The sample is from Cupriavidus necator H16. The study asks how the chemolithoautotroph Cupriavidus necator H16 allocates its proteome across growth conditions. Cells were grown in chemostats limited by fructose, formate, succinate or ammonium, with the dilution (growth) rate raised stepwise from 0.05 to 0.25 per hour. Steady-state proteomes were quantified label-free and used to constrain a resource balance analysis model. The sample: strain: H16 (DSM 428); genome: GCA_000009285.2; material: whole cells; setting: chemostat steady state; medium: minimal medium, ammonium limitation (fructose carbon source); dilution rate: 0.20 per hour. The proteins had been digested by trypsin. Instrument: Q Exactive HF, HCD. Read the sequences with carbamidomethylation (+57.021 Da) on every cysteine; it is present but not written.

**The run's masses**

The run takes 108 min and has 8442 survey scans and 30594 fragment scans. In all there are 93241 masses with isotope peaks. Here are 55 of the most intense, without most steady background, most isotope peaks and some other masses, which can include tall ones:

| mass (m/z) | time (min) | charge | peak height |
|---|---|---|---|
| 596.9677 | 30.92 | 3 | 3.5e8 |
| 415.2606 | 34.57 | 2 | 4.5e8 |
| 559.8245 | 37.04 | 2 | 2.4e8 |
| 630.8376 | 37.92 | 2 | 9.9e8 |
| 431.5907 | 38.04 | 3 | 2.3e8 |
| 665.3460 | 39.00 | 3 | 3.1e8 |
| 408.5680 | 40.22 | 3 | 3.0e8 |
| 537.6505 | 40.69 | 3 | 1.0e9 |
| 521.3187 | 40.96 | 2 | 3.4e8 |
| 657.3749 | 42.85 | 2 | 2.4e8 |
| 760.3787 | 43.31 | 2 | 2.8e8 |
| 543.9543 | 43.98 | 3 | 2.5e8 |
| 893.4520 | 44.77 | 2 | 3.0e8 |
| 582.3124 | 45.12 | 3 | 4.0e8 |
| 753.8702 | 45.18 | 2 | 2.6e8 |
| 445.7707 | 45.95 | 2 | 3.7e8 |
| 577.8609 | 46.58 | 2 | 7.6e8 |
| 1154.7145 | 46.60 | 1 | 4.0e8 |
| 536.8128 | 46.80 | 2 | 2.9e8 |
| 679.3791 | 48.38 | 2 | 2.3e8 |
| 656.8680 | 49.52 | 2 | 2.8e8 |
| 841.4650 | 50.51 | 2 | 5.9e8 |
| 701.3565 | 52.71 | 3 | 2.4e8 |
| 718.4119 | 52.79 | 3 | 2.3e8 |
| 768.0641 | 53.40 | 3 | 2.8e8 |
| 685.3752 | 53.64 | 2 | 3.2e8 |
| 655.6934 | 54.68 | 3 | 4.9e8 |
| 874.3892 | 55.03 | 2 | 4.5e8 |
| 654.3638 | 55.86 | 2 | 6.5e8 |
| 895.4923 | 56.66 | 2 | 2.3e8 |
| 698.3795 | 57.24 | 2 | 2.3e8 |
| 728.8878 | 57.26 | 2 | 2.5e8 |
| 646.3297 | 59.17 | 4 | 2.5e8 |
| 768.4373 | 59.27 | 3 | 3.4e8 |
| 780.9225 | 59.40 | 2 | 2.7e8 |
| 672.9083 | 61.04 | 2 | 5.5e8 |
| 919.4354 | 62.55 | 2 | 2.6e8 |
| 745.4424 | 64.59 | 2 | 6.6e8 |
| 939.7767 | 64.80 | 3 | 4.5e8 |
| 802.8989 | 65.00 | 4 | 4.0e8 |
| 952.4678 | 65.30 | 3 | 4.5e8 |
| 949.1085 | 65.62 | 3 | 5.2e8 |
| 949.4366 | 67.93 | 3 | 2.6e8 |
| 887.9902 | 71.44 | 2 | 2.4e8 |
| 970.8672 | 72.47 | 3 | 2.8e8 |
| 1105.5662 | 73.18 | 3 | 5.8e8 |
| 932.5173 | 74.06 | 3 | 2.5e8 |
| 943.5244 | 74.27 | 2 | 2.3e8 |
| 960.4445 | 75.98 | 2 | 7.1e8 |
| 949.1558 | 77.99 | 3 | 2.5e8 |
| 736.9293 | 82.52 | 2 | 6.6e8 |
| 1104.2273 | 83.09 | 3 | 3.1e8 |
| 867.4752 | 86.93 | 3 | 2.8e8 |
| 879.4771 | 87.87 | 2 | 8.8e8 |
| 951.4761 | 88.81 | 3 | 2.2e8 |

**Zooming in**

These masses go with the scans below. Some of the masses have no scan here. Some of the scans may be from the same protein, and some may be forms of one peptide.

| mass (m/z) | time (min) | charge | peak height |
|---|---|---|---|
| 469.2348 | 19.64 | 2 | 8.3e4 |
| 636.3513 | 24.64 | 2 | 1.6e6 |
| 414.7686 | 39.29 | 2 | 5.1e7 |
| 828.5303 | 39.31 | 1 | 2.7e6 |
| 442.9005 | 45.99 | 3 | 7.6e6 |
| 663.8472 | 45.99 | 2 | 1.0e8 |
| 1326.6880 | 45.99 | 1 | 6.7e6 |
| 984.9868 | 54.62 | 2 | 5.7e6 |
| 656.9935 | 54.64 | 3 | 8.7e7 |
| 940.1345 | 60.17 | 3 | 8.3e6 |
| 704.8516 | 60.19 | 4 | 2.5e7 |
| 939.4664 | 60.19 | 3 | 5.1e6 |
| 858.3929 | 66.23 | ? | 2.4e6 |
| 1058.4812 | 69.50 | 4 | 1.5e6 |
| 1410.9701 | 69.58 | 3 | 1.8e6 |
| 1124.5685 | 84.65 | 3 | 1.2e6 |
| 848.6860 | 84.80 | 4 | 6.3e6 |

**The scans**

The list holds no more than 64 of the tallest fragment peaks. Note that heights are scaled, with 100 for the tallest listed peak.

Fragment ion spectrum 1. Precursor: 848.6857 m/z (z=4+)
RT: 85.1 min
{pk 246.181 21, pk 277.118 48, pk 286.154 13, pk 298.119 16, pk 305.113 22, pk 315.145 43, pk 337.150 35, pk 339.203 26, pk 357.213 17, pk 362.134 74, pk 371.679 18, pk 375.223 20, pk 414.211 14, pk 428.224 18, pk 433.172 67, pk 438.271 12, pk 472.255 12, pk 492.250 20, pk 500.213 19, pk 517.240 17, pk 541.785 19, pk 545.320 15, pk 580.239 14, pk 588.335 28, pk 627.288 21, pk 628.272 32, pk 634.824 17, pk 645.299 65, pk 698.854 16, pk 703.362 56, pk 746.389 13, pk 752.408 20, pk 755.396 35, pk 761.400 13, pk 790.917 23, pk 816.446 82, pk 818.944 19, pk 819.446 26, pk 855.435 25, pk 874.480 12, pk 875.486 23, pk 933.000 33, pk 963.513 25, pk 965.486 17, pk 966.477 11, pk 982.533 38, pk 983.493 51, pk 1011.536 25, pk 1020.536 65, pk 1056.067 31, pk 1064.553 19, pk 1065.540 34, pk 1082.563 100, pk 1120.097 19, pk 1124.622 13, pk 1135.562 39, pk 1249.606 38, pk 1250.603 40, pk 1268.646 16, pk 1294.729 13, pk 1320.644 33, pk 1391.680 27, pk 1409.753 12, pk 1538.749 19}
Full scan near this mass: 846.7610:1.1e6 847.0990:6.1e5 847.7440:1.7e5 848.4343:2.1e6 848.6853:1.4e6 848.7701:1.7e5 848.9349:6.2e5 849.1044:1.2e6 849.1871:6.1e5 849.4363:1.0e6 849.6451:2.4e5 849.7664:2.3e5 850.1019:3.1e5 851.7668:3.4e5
Explained peaks:
246.181,y2
286.154,y5-17^2
315.145,WQ internal
337.150,b3-17
339.203,QPL internal
357.213,y3-18
375.223,y3
414.211,QVW internal
438.271,PLQV internal
500.213,b4-17
517.240,b4
588.335,y5
627.288,b5-18
628.272,b5-17
645.299,b5
703.362,y6
752.408,PLQVWQ internal
816.446,y7
855.435,b7
963.513,y8
965.486,b8-18
966.477,b8-17
983.493,b8
1020.536,y9
1064.553,b9-18
1065.540,b9-17
1082.563,b9
1135.562,y10
1249.606,y11
1250.603,y11 iso1
1268.646,b10
1320.644,y12
1391.680,y13
1538.749,y14
Candidate: QPQYQPLQVWQLAASLFAANN[Deamidated]GFLDNVEVK via the M+2 peak
Match probability: 0.90
Other candidates: none close
Protein: ATP synthase subunit alpha (atpA, Q0K5M5)

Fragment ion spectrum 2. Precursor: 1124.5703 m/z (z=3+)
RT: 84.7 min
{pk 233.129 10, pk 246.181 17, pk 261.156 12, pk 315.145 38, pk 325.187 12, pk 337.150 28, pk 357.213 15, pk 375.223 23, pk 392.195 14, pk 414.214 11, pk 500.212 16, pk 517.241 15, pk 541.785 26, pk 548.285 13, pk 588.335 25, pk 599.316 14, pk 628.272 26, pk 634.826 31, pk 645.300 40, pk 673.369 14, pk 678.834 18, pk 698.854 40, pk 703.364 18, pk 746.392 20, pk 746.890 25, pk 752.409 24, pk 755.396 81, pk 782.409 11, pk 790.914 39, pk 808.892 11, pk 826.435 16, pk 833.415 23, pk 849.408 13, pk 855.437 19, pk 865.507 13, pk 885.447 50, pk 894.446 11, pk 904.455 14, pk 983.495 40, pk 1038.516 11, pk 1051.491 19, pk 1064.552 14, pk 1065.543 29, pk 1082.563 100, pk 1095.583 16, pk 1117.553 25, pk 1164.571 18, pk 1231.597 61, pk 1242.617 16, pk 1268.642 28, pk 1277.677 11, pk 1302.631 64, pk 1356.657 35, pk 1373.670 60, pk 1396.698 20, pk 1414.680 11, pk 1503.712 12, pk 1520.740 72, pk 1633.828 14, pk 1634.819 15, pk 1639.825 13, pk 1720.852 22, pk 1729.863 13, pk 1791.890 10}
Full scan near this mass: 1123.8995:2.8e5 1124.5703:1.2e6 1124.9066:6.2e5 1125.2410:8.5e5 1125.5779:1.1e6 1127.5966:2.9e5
Explained peaks:
246.181,y2
337.150,b3
357.213,y3-18
375.223,y3
414.214,QVW internal
500.212,b4
517.241,PQYQ internal
588.335,y5
628.272,b5
703.364,y6
752.409,PLQVWQ internal
1065.543,b9
1117.553,y10-17
1231.597,y11-17
1302.631,y12-17
1373.670,y13-17
1520.740,y14-17
1633.828,y15-17
1634.819,b14
1720.852,y16-17
1791.890,y17-17
Candidate: [Gln->pyro-Glu]-QPQYQPLQVWQLAASLFAANNGFLDNVEVK
Match probability: 0.90
Other candidates: none close
Protein: ATP synthase subunit alpha (atpA, Q0K5M5)

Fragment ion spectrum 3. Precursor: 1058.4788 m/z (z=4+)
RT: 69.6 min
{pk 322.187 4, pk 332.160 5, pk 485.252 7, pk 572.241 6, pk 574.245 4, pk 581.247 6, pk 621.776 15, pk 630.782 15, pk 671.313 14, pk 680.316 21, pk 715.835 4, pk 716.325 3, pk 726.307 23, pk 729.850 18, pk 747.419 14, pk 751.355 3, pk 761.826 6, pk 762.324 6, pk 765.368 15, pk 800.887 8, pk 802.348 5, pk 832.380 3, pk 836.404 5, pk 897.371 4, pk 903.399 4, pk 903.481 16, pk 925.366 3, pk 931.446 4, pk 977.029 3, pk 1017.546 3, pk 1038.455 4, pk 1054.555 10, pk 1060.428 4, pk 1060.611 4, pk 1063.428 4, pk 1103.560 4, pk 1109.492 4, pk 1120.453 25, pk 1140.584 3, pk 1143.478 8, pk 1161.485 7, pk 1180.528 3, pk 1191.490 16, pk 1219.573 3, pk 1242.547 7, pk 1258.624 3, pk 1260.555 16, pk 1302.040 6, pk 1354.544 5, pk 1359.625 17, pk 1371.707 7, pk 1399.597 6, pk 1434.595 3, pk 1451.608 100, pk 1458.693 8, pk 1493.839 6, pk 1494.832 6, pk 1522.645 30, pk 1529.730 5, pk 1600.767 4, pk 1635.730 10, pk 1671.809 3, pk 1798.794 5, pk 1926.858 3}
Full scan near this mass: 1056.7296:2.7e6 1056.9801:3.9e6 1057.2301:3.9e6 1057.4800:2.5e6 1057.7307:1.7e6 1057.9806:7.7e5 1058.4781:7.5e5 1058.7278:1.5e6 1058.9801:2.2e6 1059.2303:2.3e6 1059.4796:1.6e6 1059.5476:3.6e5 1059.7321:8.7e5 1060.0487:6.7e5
Explained peaks:
322.187,y2
332.160,APY internal
485.252,y3
572.241,b10-18^2
581.247,b10^2
621.776,b11-18^2
630.782,b11^2
671.313,y5
680.316,b12^2
726.307,y12^2
729.850,b13^2
761.826,y13^2
762.324,y13^2 iso1
765.368,b14^2
800.887,b15^2
802.348,y6
836.404,b16^2
897.371,b8
903.399,y7
1063.428,y8
1120.453,y9
1143.478,b10-18
1161.485,b10
1191.490,y10
1242.547,b11-18
1260.555,b11
1354.544,y11
1359.625,b12
1451.608,y12
1458.693,b13
1522.645,y13
1529.730,b14
1600.767,b15
1635.730,y14
1671.809,b16
1798.794,y15
1926.858,y16
Candidate: LEEHGAMEYTVVVAAAASDSAAMQYLAPYAGCTMGEYFR
Match probability: 0.99
Other candidates: none close
Protein: ATP synthase subunit alpha (atpA, Q0K5M5)

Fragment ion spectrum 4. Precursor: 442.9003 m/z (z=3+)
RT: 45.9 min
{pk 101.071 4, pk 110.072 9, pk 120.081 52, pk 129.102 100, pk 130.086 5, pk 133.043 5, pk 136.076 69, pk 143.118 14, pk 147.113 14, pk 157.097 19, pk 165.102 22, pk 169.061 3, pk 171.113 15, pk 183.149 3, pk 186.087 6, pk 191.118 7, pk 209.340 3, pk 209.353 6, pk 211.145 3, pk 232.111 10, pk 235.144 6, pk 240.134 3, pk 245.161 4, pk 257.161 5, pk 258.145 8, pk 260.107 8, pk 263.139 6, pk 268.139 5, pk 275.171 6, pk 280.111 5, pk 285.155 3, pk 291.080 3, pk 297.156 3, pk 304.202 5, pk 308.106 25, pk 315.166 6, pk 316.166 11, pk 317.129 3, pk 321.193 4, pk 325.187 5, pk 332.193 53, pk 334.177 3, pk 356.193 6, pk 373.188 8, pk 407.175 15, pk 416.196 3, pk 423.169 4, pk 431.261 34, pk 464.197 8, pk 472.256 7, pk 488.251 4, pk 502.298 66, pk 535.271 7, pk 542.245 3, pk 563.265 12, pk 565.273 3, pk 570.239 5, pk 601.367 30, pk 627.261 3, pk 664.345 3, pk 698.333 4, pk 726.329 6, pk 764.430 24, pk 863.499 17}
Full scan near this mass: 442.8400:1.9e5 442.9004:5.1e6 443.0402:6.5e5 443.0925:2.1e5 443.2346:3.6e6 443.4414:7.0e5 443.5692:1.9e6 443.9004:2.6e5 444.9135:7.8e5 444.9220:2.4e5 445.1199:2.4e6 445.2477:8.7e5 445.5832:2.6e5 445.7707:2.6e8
Explained peaks:
101.071,Q immonium
120.081,F immonium
129.102,a2
130.086,y1-17
133.043,C(cam) immonium
136.076,Y immonium
143.118,VA-28 internal
147.113,y1
157.097,b2
171.113,VA internal
186.087,GQ internal
232.111,CV-28 internal
235.144,VY-28 internal
257.161,y2-18
258.145,y2-17
260.107,CV internal
263.139,VY internal
275.171,y2
280.111,FC-28 internal
285.155,VGQ internal
308.106,FC internal
315.166,y3-17
332.193,y3
334.177,YVA internal
356.193,AVGQ internal
407.175,VFC internal
423.169,CVY internal
431.261,y4
464.197,b4
502.298,y5
535.271,a5
563.265,b5
570.239,FCVY internal
601.367,y6
698.333,a6
726.329,b6
764.430,y7
863.499,y8
Candidate: GVFCVYVAVGQK
Match probability: 0.99
Other candidates: none close
Protein: ATP synthase subunit alpha (atpA, Q0K5M5)

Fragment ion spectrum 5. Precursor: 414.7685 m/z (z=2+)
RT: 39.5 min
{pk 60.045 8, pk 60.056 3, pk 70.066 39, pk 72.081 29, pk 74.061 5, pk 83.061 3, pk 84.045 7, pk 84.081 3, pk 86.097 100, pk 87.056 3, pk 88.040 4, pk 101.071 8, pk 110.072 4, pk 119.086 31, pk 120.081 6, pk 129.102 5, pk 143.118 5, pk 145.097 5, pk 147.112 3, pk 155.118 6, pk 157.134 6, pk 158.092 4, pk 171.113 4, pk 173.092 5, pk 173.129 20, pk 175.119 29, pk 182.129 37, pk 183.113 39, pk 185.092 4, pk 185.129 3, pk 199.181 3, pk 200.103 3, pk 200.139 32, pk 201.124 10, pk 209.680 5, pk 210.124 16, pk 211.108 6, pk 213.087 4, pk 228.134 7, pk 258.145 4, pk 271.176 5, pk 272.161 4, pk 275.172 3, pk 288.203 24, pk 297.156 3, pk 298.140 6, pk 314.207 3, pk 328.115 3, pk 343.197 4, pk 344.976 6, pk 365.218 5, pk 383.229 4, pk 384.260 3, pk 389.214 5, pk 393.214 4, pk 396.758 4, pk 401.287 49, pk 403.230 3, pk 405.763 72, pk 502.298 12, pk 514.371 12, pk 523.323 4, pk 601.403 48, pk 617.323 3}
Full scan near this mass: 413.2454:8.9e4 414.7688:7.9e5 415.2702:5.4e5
Explained peaks:
60.045,S immonium
72.081,V immonium
84.045,Q-17 immonium
86.097,L/I immonium
101.071,a1
158.092,y1-17
173.129,SL-28 internal
175.119,y1
183.113,SL-18 internal
200.139,a2
201.124,SL internal
210.124,b2-18
211.108,b2-17
228.134,b2
271.176,y2-17
288.203,y2
297.156,b3-18
298.140,b3-17
314.207,SLL internal
384.260,y3-17
401.287,y3
405.763,precursor-18^2
514.371,y4
523.323,b5-18
601.403,y5
Candidate: QVSLLLR
Match probability: 0.99
Other candidates: none close
Protein: ATP synthase subunit alpha (atpA, Q0K5M5)

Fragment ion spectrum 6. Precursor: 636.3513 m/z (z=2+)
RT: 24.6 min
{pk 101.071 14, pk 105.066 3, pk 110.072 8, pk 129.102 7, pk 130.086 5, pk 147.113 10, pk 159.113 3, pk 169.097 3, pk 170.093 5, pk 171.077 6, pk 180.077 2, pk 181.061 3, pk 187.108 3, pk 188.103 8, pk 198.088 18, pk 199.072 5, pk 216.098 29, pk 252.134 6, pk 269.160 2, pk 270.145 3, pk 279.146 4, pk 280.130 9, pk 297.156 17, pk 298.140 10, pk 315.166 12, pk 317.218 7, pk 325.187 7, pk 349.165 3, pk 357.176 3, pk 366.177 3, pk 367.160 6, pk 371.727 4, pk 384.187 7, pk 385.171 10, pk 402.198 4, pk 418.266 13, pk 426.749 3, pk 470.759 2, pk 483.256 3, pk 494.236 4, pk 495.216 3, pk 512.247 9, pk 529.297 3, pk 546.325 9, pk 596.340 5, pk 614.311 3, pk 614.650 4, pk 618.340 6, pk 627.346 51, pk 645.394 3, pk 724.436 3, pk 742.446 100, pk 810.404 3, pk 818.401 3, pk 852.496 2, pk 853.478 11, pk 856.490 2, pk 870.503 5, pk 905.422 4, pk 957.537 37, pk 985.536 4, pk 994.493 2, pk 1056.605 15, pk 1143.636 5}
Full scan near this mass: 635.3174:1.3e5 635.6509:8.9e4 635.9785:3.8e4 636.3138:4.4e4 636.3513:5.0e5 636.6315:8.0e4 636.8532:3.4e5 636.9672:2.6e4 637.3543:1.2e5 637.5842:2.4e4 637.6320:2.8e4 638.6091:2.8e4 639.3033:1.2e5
Explained peaks:
101.071,a1
129.102,y1-18
130.086,y1-17
147.113,y1
159.113,SV-28 internal
169.097,SV-18 internal
187.108,SV internal
188.103,a2
198.088,b2-18
199.072,b2-17
216.098,b2
297.156,b3-18
298.140,b3-17
315.166,b3
317.218,y3
325.187,QPV internal
371.727,y7^2
384.187,b4-18
385.171,b4-17
402.198,b4
418.266,y4
426.749,y8-18^2
470.759,y9-17^2
483.256,PVQTG internal
512.247,b5-18
529.297,y5-17
546.325,y5
596.340,PVQTGL internal
627.346,precursor-18^2
645.394,y6
724.436,y7-18
742.446,y7
852.496,y8-18
853.478,y8-17
870.503,y8
957.537,y9
994.493,b10-18
1056.605,y10
1143.636,y11
Candidate: QSVSQPVQTGLK
Match probability: 0.99
Other candidates: none close
Protein: ATP synthase subunit alpha (atpA, Q0K5M5)

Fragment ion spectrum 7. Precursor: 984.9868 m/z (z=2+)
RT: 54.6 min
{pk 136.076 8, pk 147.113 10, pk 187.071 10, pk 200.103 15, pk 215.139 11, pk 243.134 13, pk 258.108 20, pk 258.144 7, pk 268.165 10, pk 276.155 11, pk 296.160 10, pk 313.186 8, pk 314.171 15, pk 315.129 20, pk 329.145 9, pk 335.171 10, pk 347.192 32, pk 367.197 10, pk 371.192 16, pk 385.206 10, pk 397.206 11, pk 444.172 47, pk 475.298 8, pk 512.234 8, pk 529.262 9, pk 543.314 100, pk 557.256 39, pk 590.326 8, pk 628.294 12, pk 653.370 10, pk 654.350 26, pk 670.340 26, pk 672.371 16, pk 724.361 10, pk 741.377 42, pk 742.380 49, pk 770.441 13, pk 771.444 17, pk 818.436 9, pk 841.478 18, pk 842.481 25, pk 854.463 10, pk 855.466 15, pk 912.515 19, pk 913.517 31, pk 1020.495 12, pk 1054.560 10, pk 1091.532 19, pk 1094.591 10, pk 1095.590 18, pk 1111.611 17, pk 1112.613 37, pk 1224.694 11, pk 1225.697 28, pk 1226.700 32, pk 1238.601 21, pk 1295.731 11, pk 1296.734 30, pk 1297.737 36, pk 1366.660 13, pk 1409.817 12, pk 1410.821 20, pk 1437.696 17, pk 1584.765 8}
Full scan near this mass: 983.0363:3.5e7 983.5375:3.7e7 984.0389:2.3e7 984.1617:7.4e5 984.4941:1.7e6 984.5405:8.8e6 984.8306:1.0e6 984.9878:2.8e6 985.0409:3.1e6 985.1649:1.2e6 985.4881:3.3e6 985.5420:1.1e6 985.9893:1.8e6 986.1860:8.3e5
Explained peaks:
147.113,y1
215.139,a2
243.134,b2
296.160,b3-18
314.171,b3
367.197,b4-18
385.206,b4
475.298,y4
590.326,y5
818.436,y7
1020.495,y9
1091.532,y10
1238.601,y11
1366.660,y12
1437.696,y13
1584.765,y14
Candidate: ELAAFAQFASDLDDATRK
Match probability: 0.99
Other candidates: none close
Protein: ATP synthase subunit alpha (atpA, Q0K5M5)

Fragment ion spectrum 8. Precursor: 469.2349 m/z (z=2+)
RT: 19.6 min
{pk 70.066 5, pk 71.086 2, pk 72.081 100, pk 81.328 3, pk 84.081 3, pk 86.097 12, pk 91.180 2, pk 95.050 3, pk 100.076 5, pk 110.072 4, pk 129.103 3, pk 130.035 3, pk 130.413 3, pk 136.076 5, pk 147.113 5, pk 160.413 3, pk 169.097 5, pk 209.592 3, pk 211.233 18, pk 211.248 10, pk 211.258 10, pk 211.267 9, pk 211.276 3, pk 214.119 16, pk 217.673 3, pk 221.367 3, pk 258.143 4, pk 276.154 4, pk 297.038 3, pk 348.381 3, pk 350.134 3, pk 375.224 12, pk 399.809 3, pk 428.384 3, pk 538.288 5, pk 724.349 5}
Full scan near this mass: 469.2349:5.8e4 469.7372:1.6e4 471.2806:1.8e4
Explained peaks:
72.081,V immonium
84.081,K-17 immonium
129.103,y1-18
136.076,Y immonium
147.113,y1
214.119,b2
258.143,y2-18
276.154,y2
350.134,ADY internal
375.224,y3
538.288,y4
724.349,y6
Candidate: VNADYVEK
Match probability: 0.99
Other candidates: none close
Protein: ATP synthase subunit alpha (atpA, Q0K5M5)

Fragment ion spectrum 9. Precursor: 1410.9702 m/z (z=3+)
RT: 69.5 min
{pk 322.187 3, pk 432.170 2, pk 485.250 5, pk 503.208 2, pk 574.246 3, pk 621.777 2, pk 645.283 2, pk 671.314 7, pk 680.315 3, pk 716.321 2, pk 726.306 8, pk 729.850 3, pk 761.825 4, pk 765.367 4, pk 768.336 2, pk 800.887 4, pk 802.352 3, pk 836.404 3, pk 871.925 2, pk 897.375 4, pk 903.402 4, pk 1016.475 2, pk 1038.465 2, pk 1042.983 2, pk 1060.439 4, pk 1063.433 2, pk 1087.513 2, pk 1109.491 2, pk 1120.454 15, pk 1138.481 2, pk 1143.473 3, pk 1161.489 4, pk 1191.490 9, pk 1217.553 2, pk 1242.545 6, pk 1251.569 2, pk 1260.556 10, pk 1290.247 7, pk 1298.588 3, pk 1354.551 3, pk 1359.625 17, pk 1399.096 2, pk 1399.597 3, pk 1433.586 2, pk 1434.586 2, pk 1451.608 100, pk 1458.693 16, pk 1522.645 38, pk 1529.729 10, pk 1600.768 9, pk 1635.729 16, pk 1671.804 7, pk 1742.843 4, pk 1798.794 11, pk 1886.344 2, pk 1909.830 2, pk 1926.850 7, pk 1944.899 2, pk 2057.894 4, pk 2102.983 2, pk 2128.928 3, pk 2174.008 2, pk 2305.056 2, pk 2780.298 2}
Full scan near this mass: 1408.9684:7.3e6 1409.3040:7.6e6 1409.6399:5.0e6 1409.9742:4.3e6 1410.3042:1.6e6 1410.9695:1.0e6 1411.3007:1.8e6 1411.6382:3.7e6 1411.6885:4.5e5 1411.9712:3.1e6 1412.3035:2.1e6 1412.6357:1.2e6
The same neutral mass as scan 3, in a different charge state and at about the same time. The peaks in common include that scan's y11, y12, y12^2, y13, y13^2, y14, y15 and y16.
Explained peaks:
322.187,y2
485.250,y3
621.777,b11-18^2
671.314,y5
680.315,b12^2
726.306,y12^2
729.850,b13^2
761.825,y13^2
765.367,b14^2
768.336,b7
800.887,b15^2
802.352,y6
836.404,b16^2
871.925,b17^2
897.375,b8
903.402,y7
1016.475,b20^2
1042.983,b21-18^2
1060.439,b9
1063.433,y8
1087.513,b22^2
1120.454,y9
1143.473,b10-18
1161.489,b10
1191.490,y10
1242.545,b11-18
1260.556,b11
1298.588,b25^2
1354.551,y11
1359.625,b12
1433.586,y12-18
1434.586,y12-17
1451.608,y12
1458.693,b13
1522.645,y13
1529.729,b14
1600.768,b15
1635.729,y14
1671.804,b16
1742.843,b17
1798.794,y15
1909.830,y16-17
1926.850,y16
1944.899,b19
2057.894,y17
2102.983,b21
2128.928,y18
2174.008,b22
2305.056,b23
2780.298,b27
Candidate: LEEHGAMEYTVVVAAAASDSAAMQYLAPYAGCTMGEYFR
Match probability: 0.99
Other candidates: none close
Protein: ATP synthase subunit alpha (atpA, Q0K5M5)

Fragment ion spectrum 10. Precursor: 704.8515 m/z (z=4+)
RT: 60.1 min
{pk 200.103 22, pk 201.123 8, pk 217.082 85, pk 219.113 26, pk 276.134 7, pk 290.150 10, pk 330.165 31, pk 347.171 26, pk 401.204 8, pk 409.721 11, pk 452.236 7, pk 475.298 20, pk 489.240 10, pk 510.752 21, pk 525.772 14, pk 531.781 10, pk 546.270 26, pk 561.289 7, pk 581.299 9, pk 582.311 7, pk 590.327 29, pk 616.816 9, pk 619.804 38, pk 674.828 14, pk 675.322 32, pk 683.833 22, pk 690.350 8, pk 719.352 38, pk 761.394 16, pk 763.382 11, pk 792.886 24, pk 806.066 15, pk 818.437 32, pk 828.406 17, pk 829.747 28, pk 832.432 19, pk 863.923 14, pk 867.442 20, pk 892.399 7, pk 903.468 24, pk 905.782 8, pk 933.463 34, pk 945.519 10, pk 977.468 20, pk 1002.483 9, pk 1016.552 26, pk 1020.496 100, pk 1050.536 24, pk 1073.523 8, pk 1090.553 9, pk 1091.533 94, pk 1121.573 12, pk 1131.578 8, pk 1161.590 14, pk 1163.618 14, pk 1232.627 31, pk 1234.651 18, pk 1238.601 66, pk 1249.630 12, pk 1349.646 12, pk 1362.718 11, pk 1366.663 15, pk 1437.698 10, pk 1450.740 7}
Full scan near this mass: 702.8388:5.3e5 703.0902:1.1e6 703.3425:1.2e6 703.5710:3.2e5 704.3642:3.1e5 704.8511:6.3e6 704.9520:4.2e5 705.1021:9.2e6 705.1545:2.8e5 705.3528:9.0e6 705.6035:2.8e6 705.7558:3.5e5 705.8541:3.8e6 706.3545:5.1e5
Against scan 7, this peptide measures about 847.42 Da heavier. Shared peaks include that scan's y4, y5, y7, y9, y10, y11, y12 and y13. Moved by the same mass: scan 7's b2 to 1090.553 (b9 here), b3 to 1161.590 (b10 here), b4 to 1232.627 (b11 here).
Explained peaks:
200.103,AQ internal
217.082,b2
219.113,AF internal
276.134,QF internal
290.150,AAF internal
330.165,b3
347.171,FAQ internal
401.204,b4
409.721,y7^2
475.298,y4
489.240,b8^2
510.752,y9^2
546.270,y10^2
581.299,b10^2
590.327,y5
616.816,b11^2
619.804,y11^2
674.828,y12-18^2
675.322,y12-17^2
683.833,y12^2
690.350,b12^2
719.352,y13^2
763.382,y20^3
792.886,y14^2
806.066,y21^3
818.437,y7
828.406,y15^2
829.747,y22^3
863.923,y16^2
867.442,y23^3
905.782,y24^3
933.463,y8
977.468,b8
1002.483,y9-18
1020.496,y9
1073.523,b9-17
1090.553,b9
1091.533,y10
1161.590,b10
1232.627,b11
1238.601,y11
1366.663,y12
1437.698,y13
1450.740,b13
Candidate: TDLAQYRELAAFAQFASDLDDATRK
Match probability: 0.99
Other candidates: none close
Protein: ATP synthase subunit alpha (atpA, Q0K5M5)

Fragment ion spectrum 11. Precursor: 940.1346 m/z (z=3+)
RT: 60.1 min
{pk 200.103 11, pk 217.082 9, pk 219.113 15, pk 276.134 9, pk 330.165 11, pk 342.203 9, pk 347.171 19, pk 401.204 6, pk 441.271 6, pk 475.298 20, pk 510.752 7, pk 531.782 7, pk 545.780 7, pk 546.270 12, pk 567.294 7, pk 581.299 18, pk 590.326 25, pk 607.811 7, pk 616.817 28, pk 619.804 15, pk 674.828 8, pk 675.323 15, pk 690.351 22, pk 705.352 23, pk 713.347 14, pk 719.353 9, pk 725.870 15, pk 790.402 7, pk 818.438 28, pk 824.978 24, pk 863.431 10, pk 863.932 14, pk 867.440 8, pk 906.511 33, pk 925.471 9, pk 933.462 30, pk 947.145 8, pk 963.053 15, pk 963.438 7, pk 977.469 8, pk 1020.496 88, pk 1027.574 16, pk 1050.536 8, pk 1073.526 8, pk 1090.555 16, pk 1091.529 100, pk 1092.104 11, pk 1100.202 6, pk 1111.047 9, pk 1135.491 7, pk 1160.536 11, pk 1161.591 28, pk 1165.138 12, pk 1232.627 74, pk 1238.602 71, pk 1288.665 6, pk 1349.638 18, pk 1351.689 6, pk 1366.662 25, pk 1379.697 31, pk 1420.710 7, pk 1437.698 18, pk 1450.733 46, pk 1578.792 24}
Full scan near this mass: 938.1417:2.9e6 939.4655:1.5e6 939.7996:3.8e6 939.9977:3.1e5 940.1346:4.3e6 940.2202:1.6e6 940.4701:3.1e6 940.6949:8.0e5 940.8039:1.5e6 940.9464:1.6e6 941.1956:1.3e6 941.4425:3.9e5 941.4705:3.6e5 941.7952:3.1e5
Explained peaks:
200.103,AQ internal
217.082,b2
219.113,AF internal
276.134,QF internal
330.165,b3
347.171,FAQ internal
401.204,b4
475.298,y4
510.752,y9^2
545.780,b9^2
546.270,y10^2
581.299,b10^2
590.326,y5
607.811,b11-18^2
616.817,b11^2
619.804,y11^2
674.828,y12-18^2
675.323,y12-17^2
690.351,b12^2
705.352,y6
719.353,y13^2
725.870,b13^2
818.438,y7
863.431,b15^2
863.932,y16^2
867.440,y23^3
933.462,y8
977.469,b8
1020.496,y9
1073.526,b9-17
1090.555,b9
1091.529,y10
1161.591,b10
1232.627,b11
1238.602,y11
1349.638,y12-17
1366.662,y12
1379.697,b12
1437.698,y13
1450.733,b13
1578.792,b14
Candidate: TDLAQYRELAAFAQFASDLDDATRK via the M+2 peak
Match probability: 0.99
Other candidates: none close
Protein: ATP synthase subunit alpha (atpA, Q0K5M5)

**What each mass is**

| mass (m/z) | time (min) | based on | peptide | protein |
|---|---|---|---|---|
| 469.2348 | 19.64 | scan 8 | VNADYVEK | atpA |
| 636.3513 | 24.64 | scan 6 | QSVSQPVQTGLK | atpA |
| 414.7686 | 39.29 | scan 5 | QVSLLLR | atpA |
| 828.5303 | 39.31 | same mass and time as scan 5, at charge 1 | QVSLLLR | atpA |
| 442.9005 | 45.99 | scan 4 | GVFCVYVAVGQK | atpA |
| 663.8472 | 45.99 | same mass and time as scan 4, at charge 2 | GVFCVYVAVGQK | atpA |
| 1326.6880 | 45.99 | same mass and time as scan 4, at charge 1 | GVFCVYVAVGQK | atpA |
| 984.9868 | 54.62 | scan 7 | ELAAFAQFASDLDDATRK | atpA |
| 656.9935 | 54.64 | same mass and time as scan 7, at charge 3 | ELAAFAQFASDLDDATRK | atpA |
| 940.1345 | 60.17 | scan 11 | TDLAQYRELAAFAQFASDLDDATRK via the M+2 peak | atpA |
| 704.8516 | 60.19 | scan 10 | TDLAQYRELAAFAQFASDLDDATRK | atpA |
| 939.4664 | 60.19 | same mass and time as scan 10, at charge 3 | TDLAQYRELAAFAQFASDLDDATRK | atpA |
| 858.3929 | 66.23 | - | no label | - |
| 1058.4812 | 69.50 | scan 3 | LEEHGAMEYTVVVAAAASDSAAMQYLAPYAGCTMGEYFR | atpA |
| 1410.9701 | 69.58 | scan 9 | LEEHGAMEYTVVVAAAASDSAAMQYLAPYAGCTMGEYFR | atpA |
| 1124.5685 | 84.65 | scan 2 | [Gln->pyro-Glu]-QPQYQPLQVWQLAASLFAANNGFLDNVEVK | atpA |
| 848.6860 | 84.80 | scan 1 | QPQYQPLQVWQLAASLFAANN[Deamidated]GFLDNVEVK via the M+2 peak | atpA |

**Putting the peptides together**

- Scans 1, 2, 3, 4, 5, 6, 7, 8, 9, 10 and 11: 8 peptides of ATP synthase subunit alpha (atpA, Q0K5M5). These scans cover residues 140-151, 190-201, 212-250, 272-278, 304-311, 395-419 and 433-462 of its 513 residues.